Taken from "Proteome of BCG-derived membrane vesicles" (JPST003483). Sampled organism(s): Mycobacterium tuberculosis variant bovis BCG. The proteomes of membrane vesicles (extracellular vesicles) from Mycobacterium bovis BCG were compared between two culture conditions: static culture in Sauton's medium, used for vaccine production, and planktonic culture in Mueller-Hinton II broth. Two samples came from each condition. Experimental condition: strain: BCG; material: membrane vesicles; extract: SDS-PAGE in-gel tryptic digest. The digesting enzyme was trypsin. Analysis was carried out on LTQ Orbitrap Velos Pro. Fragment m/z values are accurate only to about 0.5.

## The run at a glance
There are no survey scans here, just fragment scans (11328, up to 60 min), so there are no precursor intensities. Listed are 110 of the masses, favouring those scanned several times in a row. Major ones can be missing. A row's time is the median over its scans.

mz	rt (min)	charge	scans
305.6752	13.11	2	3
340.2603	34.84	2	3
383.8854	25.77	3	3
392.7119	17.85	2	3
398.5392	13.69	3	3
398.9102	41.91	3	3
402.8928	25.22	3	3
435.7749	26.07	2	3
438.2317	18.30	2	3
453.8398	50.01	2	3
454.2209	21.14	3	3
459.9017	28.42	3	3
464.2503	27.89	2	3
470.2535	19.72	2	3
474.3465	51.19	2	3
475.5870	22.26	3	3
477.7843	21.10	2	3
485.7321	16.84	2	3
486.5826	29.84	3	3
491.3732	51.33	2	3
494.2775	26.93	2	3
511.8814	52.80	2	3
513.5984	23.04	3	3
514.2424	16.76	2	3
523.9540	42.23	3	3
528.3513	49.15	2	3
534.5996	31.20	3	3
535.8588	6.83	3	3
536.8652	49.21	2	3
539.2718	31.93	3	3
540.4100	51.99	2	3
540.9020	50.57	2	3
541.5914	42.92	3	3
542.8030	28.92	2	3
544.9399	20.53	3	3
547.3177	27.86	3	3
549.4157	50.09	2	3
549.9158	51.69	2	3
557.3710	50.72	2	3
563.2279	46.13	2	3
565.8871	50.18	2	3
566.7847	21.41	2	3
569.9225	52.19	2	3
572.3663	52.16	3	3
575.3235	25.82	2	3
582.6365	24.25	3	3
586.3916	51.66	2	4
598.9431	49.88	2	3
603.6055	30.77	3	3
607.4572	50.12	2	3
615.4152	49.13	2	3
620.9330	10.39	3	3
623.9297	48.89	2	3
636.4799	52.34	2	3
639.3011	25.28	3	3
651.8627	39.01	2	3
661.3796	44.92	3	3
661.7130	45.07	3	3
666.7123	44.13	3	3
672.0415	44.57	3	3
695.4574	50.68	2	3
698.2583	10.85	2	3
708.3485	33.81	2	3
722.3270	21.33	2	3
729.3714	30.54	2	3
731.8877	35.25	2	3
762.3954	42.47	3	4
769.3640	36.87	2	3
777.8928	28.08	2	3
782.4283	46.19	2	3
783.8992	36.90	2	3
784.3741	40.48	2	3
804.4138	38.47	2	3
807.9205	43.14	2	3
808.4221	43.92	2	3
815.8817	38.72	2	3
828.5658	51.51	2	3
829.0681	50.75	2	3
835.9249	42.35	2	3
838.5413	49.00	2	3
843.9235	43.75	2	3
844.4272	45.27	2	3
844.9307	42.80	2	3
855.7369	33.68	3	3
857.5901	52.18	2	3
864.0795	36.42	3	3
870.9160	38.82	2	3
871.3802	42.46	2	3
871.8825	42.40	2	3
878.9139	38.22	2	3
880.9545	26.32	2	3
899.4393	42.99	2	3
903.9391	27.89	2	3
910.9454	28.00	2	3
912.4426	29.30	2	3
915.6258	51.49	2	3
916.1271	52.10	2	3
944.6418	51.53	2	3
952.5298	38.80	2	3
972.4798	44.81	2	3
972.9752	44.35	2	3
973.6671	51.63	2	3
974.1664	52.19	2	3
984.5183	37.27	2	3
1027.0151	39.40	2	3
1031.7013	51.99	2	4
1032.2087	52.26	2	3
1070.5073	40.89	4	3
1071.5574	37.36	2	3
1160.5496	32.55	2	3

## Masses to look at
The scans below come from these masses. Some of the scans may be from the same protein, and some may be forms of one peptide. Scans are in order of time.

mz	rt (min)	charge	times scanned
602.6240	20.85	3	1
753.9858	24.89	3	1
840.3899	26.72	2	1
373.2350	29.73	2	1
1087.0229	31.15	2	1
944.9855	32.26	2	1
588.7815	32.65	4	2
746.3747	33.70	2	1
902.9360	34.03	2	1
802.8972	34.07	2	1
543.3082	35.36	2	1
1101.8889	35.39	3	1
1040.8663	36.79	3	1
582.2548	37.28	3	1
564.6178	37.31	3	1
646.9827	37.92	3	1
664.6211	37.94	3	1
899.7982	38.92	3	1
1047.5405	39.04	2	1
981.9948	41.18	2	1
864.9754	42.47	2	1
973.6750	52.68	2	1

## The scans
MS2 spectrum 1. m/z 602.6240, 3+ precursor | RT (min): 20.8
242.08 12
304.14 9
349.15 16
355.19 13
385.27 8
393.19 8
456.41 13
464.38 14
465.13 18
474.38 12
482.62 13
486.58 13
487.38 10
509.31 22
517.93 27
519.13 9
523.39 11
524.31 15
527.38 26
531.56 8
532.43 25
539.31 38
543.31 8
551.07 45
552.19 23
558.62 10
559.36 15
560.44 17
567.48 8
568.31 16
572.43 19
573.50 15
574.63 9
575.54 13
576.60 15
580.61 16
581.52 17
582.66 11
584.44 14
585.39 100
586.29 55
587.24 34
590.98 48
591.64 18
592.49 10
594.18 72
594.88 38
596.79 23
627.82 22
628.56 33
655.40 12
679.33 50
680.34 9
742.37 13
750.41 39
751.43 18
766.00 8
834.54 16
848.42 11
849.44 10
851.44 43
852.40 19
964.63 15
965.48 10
Call: unidentified

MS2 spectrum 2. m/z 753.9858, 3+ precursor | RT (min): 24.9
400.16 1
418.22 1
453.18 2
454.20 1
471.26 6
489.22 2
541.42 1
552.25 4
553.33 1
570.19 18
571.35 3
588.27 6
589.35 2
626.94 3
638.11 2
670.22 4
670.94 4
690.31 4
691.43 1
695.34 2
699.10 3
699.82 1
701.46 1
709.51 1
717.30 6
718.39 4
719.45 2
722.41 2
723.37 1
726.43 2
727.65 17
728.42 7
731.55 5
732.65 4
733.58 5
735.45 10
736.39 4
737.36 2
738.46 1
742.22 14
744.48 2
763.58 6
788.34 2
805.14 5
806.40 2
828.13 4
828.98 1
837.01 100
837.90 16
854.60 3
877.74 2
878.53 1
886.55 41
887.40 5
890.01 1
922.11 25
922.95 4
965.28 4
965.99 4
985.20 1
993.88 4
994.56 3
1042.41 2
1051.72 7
Call: GTDGSAVFADSNGPHGM[Oxidation]SSM[Oxidation]FR - 0.98
Protein: Glutamine synthetase (glnA4, A0A045IFV7)
What each peak is: 471.26 b6-H2O, 570.19 b7-H2O or y10++, 588.27 b7, 589.35 b7 13C, 626.94 y11++, 717.30 b8-H2O, 727.65 y13++, 735.45 b8, 736.39 b8 13C, 763.58 y14++, 788.34 b9-H2O, 837.01 y15++, 886.55 y16++, 922.11 y17++, 993.88 y19++, 1051.72 y20++

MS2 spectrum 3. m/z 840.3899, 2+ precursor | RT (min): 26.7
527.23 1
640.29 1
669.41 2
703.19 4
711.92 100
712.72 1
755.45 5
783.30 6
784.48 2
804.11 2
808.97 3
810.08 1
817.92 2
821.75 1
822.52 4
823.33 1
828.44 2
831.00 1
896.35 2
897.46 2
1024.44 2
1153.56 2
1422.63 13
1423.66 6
Call: none found

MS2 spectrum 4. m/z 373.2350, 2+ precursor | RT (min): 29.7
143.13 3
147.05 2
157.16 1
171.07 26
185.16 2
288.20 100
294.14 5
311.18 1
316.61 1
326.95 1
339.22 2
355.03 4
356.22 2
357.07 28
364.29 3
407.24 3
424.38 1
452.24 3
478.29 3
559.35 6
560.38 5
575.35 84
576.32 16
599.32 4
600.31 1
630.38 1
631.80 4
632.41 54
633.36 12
Call: IGPALFK - 0.99
Protein: Uncharacterized membrane protein Rv0364 (Rv0364, P9WP09)
What each peak is: 143.13 a2, 147.05 y1, 171.07 b2, 288.20 y5++, 294.14 y2, 339.22 b4, 364.29 p-H2O++, 407.24 y3, 452.24 b5, 478.29 y4, 575.35 y5, 576.32 y5 13C, 599.32 b6, 600.31 b6 13C, 632.41 y6, 633.36 y6 13C

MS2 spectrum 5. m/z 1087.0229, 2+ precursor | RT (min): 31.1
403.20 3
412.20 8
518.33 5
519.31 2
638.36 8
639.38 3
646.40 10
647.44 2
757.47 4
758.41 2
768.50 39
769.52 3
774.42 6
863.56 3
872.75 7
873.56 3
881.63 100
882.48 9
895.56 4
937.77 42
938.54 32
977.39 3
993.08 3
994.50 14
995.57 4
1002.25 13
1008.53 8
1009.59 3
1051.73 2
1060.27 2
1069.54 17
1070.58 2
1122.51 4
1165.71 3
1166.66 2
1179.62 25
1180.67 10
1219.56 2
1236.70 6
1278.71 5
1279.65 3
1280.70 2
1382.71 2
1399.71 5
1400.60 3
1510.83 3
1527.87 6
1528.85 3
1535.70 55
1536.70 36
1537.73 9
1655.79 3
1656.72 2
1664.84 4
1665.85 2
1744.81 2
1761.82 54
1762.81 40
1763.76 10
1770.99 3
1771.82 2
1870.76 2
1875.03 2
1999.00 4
Call: GLQLPEPC[Carbamidomethyl]VGNAYQGADVER - 0.99
Protein: Glutamine synthetase (glnA4, A0A045IFV7)
What each peak is: 403.20 y3, 412.20 b4, 518.33 y4, 519.31 y4 13C, 638.36 b6, 639.38 b6 13C, 646.40 y6, 647.44 y6 13C, 757.47 y7-NH3, 758.41 y7-NH3 13C, 768.50 y14++, 774.42 y7, 881.63 y16++, 895.56 b8, 937.77 y17++, 977.39 b9-NH3, 993.08 y18-H2O++, 994.50 b9, 995.57 b9 13C, 1002.25 y18++, 1008.53 y9, 1009.59 y9 13C, 1051.73 b10, 1122.51 y10, 1165.71 b11, 1166.66 b11 13C, 1179.62 y11, 1180.67 y11 13C, 1219.56 b12-NH3, 1236.70 b12, 1278.71 y12, 1279.65 y12 13C, 1382.71 b13-NH3, 1399.71 b13, 1400.60 b13 13C, 1510.83 b14-NH3, 1527.87 b14, 1528.85 b14 13C, 1535.70 y14, 1536.70 y14 13C, 1655.79 b16, 1656.72 b16 13C, 1664.84 y15, 1665.85 y15 13C, 1744.81 y16-NH3, 1761.82 y16, 1762.81 y16 13C, 1770.99 b17, 1771.82 b17 13C, 1875.03 y17, 1999.00 b19

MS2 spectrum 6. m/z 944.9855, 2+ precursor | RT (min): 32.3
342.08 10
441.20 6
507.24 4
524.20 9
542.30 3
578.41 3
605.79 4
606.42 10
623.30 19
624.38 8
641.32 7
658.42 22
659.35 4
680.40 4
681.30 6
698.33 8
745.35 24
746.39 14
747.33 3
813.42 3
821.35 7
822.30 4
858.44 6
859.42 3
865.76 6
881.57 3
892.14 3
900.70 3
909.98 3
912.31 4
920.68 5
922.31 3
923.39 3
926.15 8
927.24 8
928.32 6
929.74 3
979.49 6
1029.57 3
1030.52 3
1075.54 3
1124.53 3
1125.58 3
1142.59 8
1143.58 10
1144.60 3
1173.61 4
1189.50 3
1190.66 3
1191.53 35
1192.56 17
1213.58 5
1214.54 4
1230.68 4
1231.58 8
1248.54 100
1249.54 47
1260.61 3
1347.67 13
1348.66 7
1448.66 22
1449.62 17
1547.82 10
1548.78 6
Call: NNIVTVGPDGTYPC[Carbamidomethyl]IIR - 0.99
Protein: Uncharacterized protein Rv2599 (Rv2599, P9WL69)
What each peak is: 342.08 b3, 441.20 b4, 524.20 b5-H2O, 542.30 b5, 623.30 b6-H2O, 658.42 y5, 659.35 y5 13C, 680.40 b7-H2O, 681.30 b7-NH3, 698.33 b7, 821.35 y6, 822.30 y6 13C, 922.31 y7, 979.49 y8, 1173.61 y10-H2O, 1191.53 y10, 1192.56 y10 13C, 1213.58 b12-H2O, 1230.68 y11-H2O, 1248.54 y11, 1249.54 y11 13C, 1347.67 y12, 1348.66 y12 13C, 1448.66 y13, 1449.62 y13 13C, 1547.82 y14, 1548.78 y14 13C

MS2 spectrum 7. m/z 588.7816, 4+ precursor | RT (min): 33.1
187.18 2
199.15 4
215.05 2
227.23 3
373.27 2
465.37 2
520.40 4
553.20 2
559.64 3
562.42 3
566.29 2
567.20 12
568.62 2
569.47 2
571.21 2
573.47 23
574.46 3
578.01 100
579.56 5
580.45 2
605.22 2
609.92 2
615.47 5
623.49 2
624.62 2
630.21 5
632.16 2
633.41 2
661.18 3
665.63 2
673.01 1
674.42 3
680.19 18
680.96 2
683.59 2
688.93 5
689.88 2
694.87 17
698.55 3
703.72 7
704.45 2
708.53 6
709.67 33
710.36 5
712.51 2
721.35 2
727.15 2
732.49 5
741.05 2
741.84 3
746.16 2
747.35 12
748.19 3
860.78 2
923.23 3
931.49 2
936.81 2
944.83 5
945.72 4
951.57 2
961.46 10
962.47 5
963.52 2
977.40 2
Call: IITHPNFNGNTLDNDIM[Oxidation]LIK with an iron(III) ion in place of three protons (+52.911 Da); the site is not settled - 0.90
Protein: Trypsin (P00761, Sus scrofa), a common contaminant
What each peak is: 199.15 a2, 227.23 b2, 373.27 y3, 465.37 b4, 520.40 y4, 562.42 b5, 633.41 y5, 680.19 y11++, 708.53 y12++, 709.67 y18+++, 747.35 y19+++

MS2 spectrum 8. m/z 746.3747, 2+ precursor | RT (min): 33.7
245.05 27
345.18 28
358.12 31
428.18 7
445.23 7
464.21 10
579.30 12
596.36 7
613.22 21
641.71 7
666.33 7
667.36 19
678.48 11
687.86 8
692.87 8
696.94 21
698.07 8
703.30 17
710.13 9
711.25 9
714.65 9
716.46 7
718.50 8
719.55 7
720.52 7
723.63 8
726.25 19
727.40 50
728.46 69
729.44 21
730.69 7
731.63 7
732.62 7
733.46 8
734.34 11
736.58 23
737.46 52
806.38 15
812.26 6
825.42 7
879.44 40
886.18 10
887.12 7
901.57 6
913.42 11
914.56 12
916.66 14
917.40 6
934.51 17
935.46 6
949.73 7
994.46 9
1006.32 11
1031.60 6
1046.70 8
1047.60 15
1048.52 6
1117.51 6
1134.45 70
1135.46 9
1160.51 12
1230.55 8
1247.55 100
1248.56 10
Call: NAPQSDPDPLVLPE - 0.90
Protein: Uncharacterized membrane protein Rv0364 (Rv0364, P9WP09)
What each peak is: 245.05 y2, 358.12 y3, 613.22 b6, 667.36 y6, 710.13 b7, 737.46 p-H2O++, 825.42 b8, 879.44 y8, 994.46 y9, 1117.51 b11-NH3, 1134.45 b11, 1135.46 b11 13C, 1230.55 b12-NH3, 1247.55 b12, 1248.56 b12 13C

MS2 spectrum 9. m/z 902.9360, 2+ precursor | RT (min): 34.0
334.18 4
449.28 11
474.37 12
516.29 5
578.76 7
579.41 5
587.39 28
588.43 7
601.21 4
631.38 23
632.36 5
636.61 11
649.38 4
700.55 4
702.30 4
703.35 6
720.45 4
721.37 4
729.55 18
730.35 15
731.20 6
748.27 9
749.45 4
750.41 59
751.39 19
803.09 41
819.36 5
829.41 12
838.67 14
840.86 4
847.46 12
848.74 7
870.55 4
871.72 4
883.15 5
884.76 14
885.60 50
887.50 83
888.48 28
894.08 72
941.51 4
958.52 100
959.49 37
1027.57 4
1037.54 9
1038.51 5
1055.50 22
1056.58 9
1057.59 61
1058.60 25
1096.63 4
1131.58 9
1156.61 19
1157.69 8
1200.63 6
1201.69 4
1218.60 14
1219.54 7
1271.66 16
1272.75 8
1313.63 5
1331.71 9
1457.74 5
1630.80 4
Call: EAFGEDVVAHYLNNAR - 0.99
Protein: Glutamine synthetase (glnA4, A0A045IFV7)
What each peak is: 474.37 y4, 516.29 b5-H2O, 578.76 y10++, 587.39 y5, 588.43 y5 13C, 631.38 b6-H2O, 632.36 b6-H2O 13C, 636.61 y11++, 649.38 b6, 729.55 y13++, 748.27 b7, 749.45 b7 13C, 750.41 y6, 751.39 y6 13C, 803.09 y14++, 819.36 a8, 829.41 b8-H2O, 838.67 y15++, 847.46 b8, 870.55 y7-NH3, 887.50 y7, 888.48 y7 13C, 894.08 p-H2O++, 941.51 y8-NH3, 958.52 y8, 959.49 y8 13C, 1027.57 a10, 1037.54 b10-H2O, 1055.50 b10, 1056.58 b10 13C, 1057.59 y9, 1058.60 y9 13C, 1156.61 y10, 1157.69 y10 13C, 1200.63 b11-H2O, 1201.69 b11-H2O 13C, 1218.60 b11, 1219.54 b11 13C, 1271.66 y11, 1272.75 y11 13C, 1313.63 b12-H2O, 1331.71 b12, 1457.74 y13, 1630.80 b15

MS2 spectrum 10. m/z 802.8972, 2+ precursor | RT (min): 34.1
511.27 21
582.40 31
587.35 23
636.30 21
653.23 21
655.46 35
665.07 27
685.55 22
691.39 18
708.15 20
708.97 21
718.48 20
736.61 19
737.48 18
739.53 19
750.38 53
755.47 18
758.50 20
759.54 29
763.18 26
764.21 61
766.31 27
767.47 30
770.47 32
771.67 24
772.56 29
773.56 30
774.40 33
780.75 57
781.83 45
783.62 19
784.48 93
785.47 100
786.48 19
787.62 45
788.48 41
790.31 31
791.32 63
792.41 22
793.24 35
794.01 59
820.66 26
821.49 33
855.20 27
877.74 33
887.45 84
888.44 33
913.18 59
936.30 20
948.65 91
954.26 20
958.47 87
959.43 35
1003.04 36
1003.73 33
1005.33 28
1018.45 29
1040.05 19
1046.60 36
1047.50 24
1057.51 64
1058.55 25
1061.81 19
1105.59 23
Relative to scan 9, this peptide measures about 200.08 Da lighter. Shared peaks include that scan's y5, y6, y7, y8, y9 and y11++. Shifted by that mass: that scan's b10 to 855.20 (b8 here), b11 to 1018.45 (b9 here).
Call: FGEDVVAHYLNNAR - 0.80
Protein: Glutamine synthetase (glnA4, A0A045IFV7), if the peptide is right
What each peak is: 587.35 y5, 636.30 y11++, 718.48 b7, 750.38 y6, 794.01 p-H2O++, 855.20 b8, 887.45 y7, 888.44 y7 13C, 958.47 y8, 959.43 y8 13C, 1018.45 b9, 1057.51 y9, 1058.55 y9 13C

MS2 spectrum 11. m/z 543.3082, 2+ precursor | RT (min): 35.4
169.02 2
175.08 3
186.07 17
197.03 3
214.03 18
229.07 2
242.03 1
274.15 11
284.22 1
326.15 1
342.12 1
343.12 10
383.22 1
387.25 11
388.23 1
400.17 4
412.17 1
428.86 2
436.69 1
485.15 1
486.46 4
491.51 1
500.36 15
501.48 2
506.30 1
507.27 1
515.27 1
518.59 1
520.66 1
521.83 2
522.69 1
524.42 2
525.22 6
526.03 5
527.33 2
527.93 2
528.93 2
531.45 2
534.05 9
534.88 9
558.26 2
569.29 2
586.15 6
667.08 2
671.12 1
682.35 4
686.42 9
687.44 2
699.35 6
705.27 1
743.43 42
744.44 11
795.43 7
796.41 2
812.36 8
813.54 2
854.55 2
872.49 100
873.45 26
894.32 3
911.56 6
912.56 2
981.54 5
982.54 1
Call: NVEGWLLVR - 0.99
Protein: Peptidase, M50 family protein (ERS027646_02961, A0A655AEW6)
What each peak is: 175.08 y1, 186.07 a2, 197.03 b2-NH3, 214.03 b2, 274.15 y2, 343.12 b3, 387.25 y3, 388.23 y3 13C, 400.17 b4, 486.46 y8++, 500.36 y4, 501.48 y4 13C, 534.05 p-H2O++, 569.29 b5-NH3, 586.15 b5, 682.35 b6-NH3, 686.42 y5, 687.44 y5 13C, 699.35 b6, 743.43 y6, 744.44 y6 13C, 795.43 b7-NH3, 796.41 b7-NH3 13C, 812.36 b7, 813.54 b7 13C, 872.49 y7, 873.45 y7 13C, 911.56 b8, 912.56 b8 13C

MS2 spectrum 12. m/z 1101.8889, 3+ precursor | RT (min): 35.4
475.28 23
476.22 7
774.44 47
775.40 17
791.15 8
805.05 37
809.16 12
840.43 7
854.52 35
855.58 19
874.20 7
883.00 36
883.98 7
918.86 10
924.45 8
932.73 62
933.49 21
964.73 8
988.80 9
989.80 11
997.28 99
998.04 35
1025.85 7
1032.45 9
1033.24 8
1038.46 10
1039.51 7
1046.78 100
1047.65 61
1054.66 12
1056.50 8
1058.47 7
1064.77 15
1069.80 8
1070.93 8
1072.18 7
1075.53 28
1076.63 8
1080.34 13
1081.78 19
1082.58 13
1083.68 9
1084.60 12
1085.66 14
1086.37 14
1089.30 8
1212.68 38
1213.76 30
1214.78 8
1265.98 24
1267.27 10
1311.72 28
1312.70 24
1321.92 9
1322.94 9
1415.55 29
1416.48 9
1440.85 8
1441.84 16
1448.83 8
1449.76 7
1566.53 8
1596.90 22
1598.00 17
Call: LDELADQLRQEHC[Carbamidomethyl]VGVEVLPLDLADTQAR - 0.90
Protein: Ketoacyl reductase (A4S10_01638, A0A045KIY9)
What each peak is: 475.28 y4, 476.22 y4 13C, 774.44 y7, 775.40 y7 13C, 805.05 b13++, 854.52 b14++, 883.00 b15++, 932.73 b16++, 997.28 y18++ or b17++, 1025.85 y27+++, 1046.78 b18++, 1054.66 b9, 1212.68 y11, 1213.76 y11 13C, 1265.98 b22++, 1311.72 y12 or b11, 1415.55 b25++, 1440.85 y13, 1448.83 b12, 1449.76 b12 13C, 1596.90 y15, 1598.00 y15 13C

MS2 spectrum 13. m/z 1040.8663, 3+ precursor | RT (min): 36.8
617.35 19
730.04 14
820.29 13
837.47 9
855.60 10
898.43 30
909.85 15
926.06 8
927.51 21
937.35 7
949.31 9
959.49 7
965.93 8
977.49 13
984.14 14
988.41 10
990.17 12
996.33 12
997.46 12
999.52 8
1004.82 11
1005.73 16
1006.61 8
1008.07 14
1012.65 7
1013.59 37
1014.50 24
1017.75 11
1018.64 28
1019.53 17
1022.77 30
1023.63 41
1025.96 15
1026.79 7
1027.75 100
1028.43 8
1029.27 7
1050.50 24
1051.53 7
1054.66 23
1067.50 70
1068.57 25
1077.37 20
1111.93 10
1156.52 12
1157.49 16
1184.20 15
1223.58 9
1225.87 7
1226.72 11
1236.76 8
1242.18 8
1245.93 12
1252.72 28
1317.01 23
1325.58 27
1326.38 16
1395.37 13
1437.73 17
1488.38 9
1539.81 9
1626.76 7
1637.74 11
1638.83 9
Call: ENNLPADTLVPVDAVTGSGSGLDPAISVVNAK - 0.90
Protein: Potassium-transporting ATPase KdpC subunit (kdpC, P9WKF1)
What each peak is: 617.35 y6, 898.43 y9, 926.06 b19++, 1013.59 y10, 1014.50 y10 13C, 1027.75 y22++, 1050.50 b10-NH3, 1051.53 b10-NH3 13C, 1054.66 b22++, 1067.50 b10, 1068.57 b10 13C, 1077.37 y23++, 1111.93 b23++, 1184.20 y25++, 1252.72 b26++ or y13-H2O, 1325.58 y28++, 1395.37 b29++

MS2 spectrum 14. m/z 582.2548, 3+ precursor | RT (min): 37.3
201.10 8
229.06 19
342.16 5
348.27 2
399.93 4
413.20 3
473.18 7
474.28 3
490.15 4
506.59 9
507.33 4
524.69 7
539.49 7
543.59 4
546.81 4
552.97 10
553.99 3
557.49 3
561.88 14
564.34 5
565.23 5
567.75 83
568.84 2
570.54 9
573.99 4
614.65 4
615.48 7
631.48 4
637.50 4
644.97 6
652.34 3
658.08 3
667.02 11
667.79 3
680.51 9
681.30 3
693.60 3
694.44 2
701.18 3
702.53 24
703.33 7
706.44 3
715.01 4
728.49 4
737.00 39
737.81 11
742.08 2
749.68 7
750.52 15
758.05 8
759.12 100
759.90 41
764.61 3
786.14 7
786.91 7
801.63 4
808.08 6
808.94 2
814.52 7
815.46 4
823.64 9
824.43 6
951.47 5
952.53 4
Call: no peptide assigned

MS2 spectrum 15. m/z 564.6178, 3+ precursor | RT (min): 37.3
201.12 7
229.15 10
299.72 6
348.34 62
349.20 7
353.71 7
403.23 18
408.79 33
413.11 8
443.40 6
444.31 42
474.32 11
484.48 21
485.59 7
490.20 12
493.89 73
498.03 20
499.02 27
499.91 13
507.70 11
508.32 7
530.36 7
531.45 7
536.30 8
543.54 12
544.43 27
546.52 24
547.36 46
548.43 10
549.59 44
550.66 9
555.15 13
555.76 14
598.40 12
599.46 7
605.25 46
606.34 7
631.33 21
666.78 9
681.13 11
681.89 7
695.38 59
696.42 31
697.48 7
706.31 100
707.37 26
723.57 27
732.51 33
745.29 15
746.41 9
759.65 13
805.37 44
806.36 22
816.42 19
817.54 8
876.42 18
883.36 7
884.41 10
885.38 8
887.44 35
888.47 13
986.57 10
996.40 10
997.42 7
Call: VELAAFNAAVTDWER - 0.99
Protein: Glutamine synthetase (glnA4, A0A045IFV7)
What each peak is: 201.12 a2, 229.15 b2, 353.71 y5++, 403.23 y6++, 408.79 b8++, 413.11 b4, 444.31 b9++, 474.32 y8++, 490.20 y3, 493.89 b10++, 531.45 y9++, 544.43 b11++, 605.25 y4, 606.34 y4 13C, 631.33 b6, 666.78 y12-H2O++, 706.31 y5, 707.37 y5 13C, 732.51 y13++, 745.29 b7, 746.41 b7 13C, 759.65 b14++, 805.37 y6, 806.36 y6 13C, 816.42 b8, 817.54 b8 13C, 876.42 y7, 887.44 b9, 888.47 b9 13C, 986.57 b10

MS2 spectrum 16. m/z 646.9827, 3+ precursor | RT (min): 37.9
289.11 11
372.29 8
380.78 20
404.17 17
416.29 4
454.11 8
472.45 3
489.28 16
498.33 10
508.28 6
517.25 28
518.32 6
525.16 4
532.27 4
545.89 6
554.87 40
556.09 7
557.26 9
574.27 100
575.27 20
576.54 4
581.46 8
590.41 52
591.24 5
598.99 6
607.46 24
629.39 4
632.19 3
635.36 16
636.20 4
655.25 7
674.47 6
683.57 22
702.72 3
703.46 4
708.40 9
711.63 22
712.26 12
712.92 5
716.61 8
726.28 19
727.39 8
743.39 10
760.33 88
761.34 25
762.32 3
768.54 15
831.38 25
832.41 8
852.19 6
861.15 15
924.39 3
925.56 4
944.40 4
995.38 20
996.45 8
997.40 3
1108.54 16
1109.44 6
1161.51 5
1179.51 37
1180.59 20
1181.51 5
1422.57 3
Call: FADSSFAPTALAWGLDNR - 0.99
Protein: Glutamine synthetase (glnA4, A0A045IFV7)
What each peak is: 289.11 y2, 380.78 y6++, 404.17 y3, 416.29 y7++, 489.28 b10-H2O++, 498.33 b10++, 517.25 y4, 518.32 y4 13C, 545.89 b11-H2O++, 554.87 b11++, 557.26 y5-NH3, 574.27 y5, 575.27 y5 13C, 590.41 b12++, 607.46 y11++, 655.25 b6, 674.47 b13-H2O++, 683.57 b13++, 711.63 b14++, 716.61 y13++, 726.28 b7, 727.39 b7 13C, 743.39 y6-NH3, 760.33 y6, 761.34 y6 13C, 768.54 b15++, 831.38 y7, 832.41 y7 13C, 861.15 y16++, 924.39 b9, 944.40 y8, 995.38 b10, 996.45 b10 13C, 1108.54 b11, 1109.44 b11 13C, 1161.51 b12-H2O, 1179.51 b12, 1180.59 b12 13C, 1422.57 b14

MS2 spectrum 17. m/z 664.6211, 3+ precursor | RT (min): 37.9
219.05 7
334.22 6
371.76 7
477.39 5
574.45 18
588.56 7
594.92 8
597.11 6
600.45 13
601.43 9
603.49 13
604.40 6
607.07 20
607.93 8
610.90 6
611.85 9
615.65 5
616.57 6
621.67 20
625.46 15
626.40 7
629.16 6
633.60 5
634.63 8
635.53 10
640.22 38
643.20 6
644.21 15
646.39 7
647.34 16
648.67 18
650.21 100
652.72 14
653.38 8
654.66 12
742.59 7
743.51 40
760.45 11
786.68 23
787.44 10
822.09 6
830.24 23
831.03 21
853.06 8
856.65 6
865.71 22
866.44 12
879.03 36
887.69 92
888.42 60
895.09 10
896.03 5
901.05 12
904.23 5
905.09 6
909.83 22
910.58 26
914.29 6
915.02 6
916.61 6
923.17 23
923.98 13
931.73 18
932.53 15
Call: not identified

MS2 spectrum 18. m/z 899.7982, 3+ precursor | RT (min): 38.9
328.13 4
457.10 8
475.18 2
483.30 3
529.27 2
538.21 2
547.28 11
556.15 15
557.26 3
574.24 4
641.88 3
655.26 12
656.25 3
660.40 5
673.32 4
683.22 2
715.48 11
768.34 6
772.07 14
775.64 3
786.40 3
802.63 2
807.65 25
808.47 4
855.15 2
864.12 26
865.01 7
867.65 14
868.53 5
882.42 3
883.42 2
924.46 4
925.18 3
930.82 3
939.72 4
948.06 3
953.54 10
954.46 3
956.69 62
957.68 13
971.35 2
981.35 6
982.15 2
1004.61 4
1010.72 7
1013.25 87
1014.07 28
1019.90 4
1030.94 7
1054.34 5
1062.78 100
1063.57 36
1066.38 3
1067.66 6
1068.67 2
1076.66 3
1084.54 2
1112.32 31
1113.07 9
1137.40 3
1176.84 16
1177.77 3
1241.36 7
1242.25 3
Call: ESEEVVLNALALM[Oxidation]ELTHAALPGM[Oxidation]VK - 0.98
Protein: Ketoacyl reductase (A4S10_01638, A0A045KIY9)
What each peak is: 328.13 b3-H2O, 457.10 b4-H2O, 475.18 b4, 529.27 y5-H2O, 547.28 y5, 556.15 b5-H2O, 557.26 b5-H2O 13C, 574.24 b5, 641.88 y12++, 655.26 b6-H2O, 656.25 b6-H2O 13C, 660.40 y6, 673.32 b6, 715.48 y13++, 768.34 b7-H2O, 772.07 y14++, 786.40 b7, 802.63 y8, 807.65 y15++, 864.12 y16++, 882.42 b8-H2O, 953.54 b9-H2O, 956.69 y18++, 971.35 b9, 1013.25 y19++, 1062.78 y20++, 1084.54 b10, 1112.32 y21++, 1176.84 y22++, 1241.36 y23++

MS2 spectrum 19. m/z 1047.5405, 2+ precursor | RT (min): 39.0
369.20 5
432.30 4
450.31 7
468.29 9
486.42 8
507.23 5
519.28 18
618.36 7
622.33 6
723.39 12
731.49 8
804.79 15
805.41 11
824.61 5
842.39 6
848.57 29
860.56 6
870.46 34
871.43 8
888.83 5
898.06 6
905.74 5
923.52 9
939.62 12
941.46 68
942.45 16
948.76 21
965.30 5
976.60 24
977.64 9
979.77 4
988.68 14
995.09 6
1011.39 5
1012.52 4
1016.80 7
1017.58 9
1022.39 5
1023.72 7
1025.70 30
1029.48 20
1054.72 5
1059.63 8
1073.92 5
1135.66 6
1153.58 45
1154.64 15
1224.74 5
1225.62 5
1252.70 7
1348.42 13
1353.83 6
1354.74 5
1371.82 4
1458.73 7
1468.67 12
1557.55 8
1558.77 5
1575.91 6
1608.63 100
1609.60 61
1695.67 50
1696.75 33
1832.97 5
Call: LVAAGDVDTVIVAFTDM[Oxidation]QGR - 0.90
Protein: Glutamine synthetase (glnA4, A0A045IFV7)
What each peak is: 507.23 y4, 622.33 y5, 723.39 y6 or b8-H2O, 824.61 b9-H2O, 842.39 b9, 870.46 y7, 871.43 y7 13C, 923.52 b10-H2O, 941.46 y8 or b10, 1022.39 y9-H2O, 1054.72 b11, 1153.58 y10, 1154.64 y10 13C, 1224.74 b13, 1252.70 y11, 1371.82 b14, 1468.67 y13

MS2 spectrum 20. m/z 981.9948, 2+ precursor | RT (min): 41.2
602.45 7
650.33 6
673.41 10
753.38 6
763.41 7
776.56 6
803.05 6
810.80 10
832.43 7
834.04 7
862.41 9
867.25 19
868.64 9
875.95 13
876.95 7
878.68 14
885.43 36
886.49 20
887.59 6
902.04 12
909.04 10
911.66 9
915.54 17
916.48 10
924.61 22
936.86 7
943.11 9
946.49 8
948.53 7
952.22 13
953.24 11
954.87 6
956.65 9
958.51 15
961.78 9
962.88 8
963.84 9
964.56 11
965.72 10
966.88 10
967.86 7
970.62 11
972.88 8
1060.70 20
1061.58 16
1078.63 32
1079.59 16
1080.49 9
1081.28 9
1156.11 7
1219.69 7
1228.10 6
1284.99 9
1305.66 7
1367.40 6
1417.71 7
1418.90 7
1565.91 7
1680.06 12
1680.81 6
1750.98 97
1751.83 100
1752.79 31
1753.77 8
Call: GDHVQILDSLPELFDAPP - 0.99
Protein: Conserved exported protein of uncharacterized function (ERS007681_00534, A0A654T524)
What each peak is: 650.33 b6, 763.41 b7, 878.68 b8, 885.43 y8, 886.49 y8 13C, 924.61 b17++, 948.53 b9-NH3, 1060.70 b10-H2O, 1061.58 b10-H2O 13C, 1078.63 b10, 1079.59 b10 13C, 1417.71 b13, 1418.90 b13 13C, 1680.06 b15, 1750.98 b16, 1751.83 b16 13C

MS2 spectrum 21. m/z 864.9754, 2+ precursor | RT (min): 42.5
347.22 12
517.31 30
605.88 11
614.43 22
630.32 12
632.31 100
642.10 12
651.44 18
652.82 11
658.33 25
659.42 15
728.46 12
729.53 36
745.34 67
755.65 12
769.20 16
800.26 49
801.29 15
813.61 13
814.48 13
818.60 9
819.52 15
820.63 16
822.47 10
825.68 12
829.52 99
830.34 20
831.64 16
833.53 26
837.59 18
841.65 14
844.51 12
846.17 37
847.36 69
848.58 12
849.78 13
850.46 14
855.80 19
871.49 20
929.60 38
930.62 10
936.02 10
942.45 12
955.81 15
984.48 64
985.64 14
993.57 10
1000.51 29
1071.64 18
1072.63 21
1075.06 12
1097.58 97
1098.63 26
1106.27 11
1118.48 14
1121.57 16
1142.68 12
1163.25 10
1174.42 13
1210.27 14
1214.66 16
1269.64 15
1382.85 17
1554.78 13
Call: AAM[Oxidation]ALIAAAAILDGLDGR - 0.99
Protein: CDP-diacylglycerol--serine O-phosphatidyltransferase (pssA, P9WPG1)
What each peak is: 347.22 y3, 517.31 y5, 630.32 a7, 632.31 y6, 658.33 b7, 728.46 y7-NH3, 729.53 b8, 745.34 y7, 800.26 b9, 801.29 b9 13C, 829.52 y17++, 855.80 p-H2O++, 871.49 b10, 929.60 y9, 930.62 y9 13C, 984.48 b11, 985.64 b11 13C, 1000.51 y10, 1071.64 y11, 1097.58 b12, 1098.63 b12 13C, 1142.68 y12, 1269.64 b14, 1382.85 b15, 1554.78 b17

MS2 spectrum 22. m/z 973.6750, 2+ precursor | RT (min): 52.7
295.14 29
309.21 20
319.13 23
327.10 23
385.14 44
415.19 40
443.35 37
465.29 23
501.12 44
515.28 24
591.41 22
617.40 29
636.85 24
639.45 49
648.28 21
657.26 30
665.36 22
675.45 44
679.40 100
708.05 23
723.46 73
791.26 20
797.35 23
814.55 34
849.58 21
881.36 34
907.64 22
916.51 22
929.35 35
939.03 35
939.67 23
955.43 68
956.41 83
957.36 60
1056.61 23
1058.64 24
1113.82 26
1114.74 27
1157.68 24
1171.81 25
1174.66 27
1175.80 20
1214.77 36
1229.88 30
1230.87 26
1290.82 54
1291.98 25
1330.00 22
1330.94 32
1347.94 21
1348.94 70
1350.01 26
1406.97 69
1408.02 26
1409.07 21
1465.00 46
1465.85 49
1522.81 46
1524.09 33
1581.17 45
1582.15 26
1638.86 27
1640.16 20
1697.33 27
Call: no reliable match

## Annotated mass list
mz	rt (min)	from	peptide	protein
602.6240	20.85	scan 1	unknown	-
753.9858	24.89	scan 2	GTDGSAVFADSNGPHGM[Oxidation]SSM[Oxidation]FR	glnA4
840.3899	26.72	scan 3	unknown	-
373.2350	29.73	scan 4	IGPALFK	Rv0364
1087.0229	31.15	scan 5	GLQLPEPC[Carbamidomethyl]VGNAYQGADVER	glnA4
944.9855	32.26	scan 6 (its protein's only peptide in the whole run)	NNIVTVGPDGTYPC[Carbamidomethyl]IIR	Rv2599 (rests on one peptide)
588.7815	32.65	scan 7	IITHPNFNGNTLDNDIM[Oxidation]LIK plus an iron(III) ion in place of three protons (+52.911 Da), site not determined	Trypsin (P00761) of Sus scrofa, a contaminant
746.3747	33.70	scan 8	NAPQSDPDPLVLPE	Rv0364
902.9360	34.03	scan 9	EAFGEDVVAHYLNNAR	glnA4
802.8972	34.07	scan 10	FGEDVVAHYLNNAR (uncertain)	glnA4, if the peptide is right
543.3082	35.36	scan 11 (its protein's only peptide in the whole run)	NVEGWLLVR	Peptidase, M50 family protein (A0A655AEW6) (rests on one peptide)
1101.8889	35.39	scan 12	LDELADQLRQEHC[Carbamidomethyl]VGVEVLPLDLADTQAR	Ketoacyl reductase (A0A045KIY9)
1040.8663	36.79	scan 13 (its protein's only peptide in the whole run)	ENNLPADTLVPVDAVTGSGSGLDPAISVVNAK	kdpC (rests on one peptide)
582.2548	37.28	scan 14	unknown	-
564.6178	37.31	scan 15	VELAAFNAAVTDWER	glnA4
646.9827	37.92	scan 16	FADSSFAPTALAWGLDNR	glnA4
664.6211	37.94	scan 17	unknown	-
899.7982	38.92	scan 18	ESEEVVLNALALM[Oxidation]ELTHAALPGM[Oxidation]VK	Ketoacyl reductase (A0A045KIY9)
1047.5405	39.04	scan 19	LVAAGDVDTVIVAFTDM[Oxidation]QGR	glnA4
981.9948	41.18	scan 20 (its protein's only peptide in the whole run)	GDHVQILDSLPELFDAPP	Conserved exported protein of uncharacterized function (A0A654T524) (rests on one peptide)
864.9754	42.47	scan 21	AAM[Oxidation]ALIAAAAILDGLDGR	pssA
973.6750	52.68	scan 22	unknown	-

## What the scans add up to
- Scans 2, 5, 9, 15, 16 and 19: 6 peptides of Glutamine synthetase (glnA4, A0A045IFV7). These scans cover residues 17-36, 272-293, 320-337, 381-400 and 420-450 of its 457 residues. Scan 10 may belong here too.
- Scans 4 and 8: 2 peptides of Uncharacterized membrane protein Rv0364 (Rv0364, P9WP09). These scans cover residues 94-100 and 214-227 of its 227 residues.
- Scans 12 and 18: 2 peptides of Ketoacyl reductase (A4S10_01638, A0A045KIY9). These scans cover residues 46-74 and 109-133 of its 267 residues.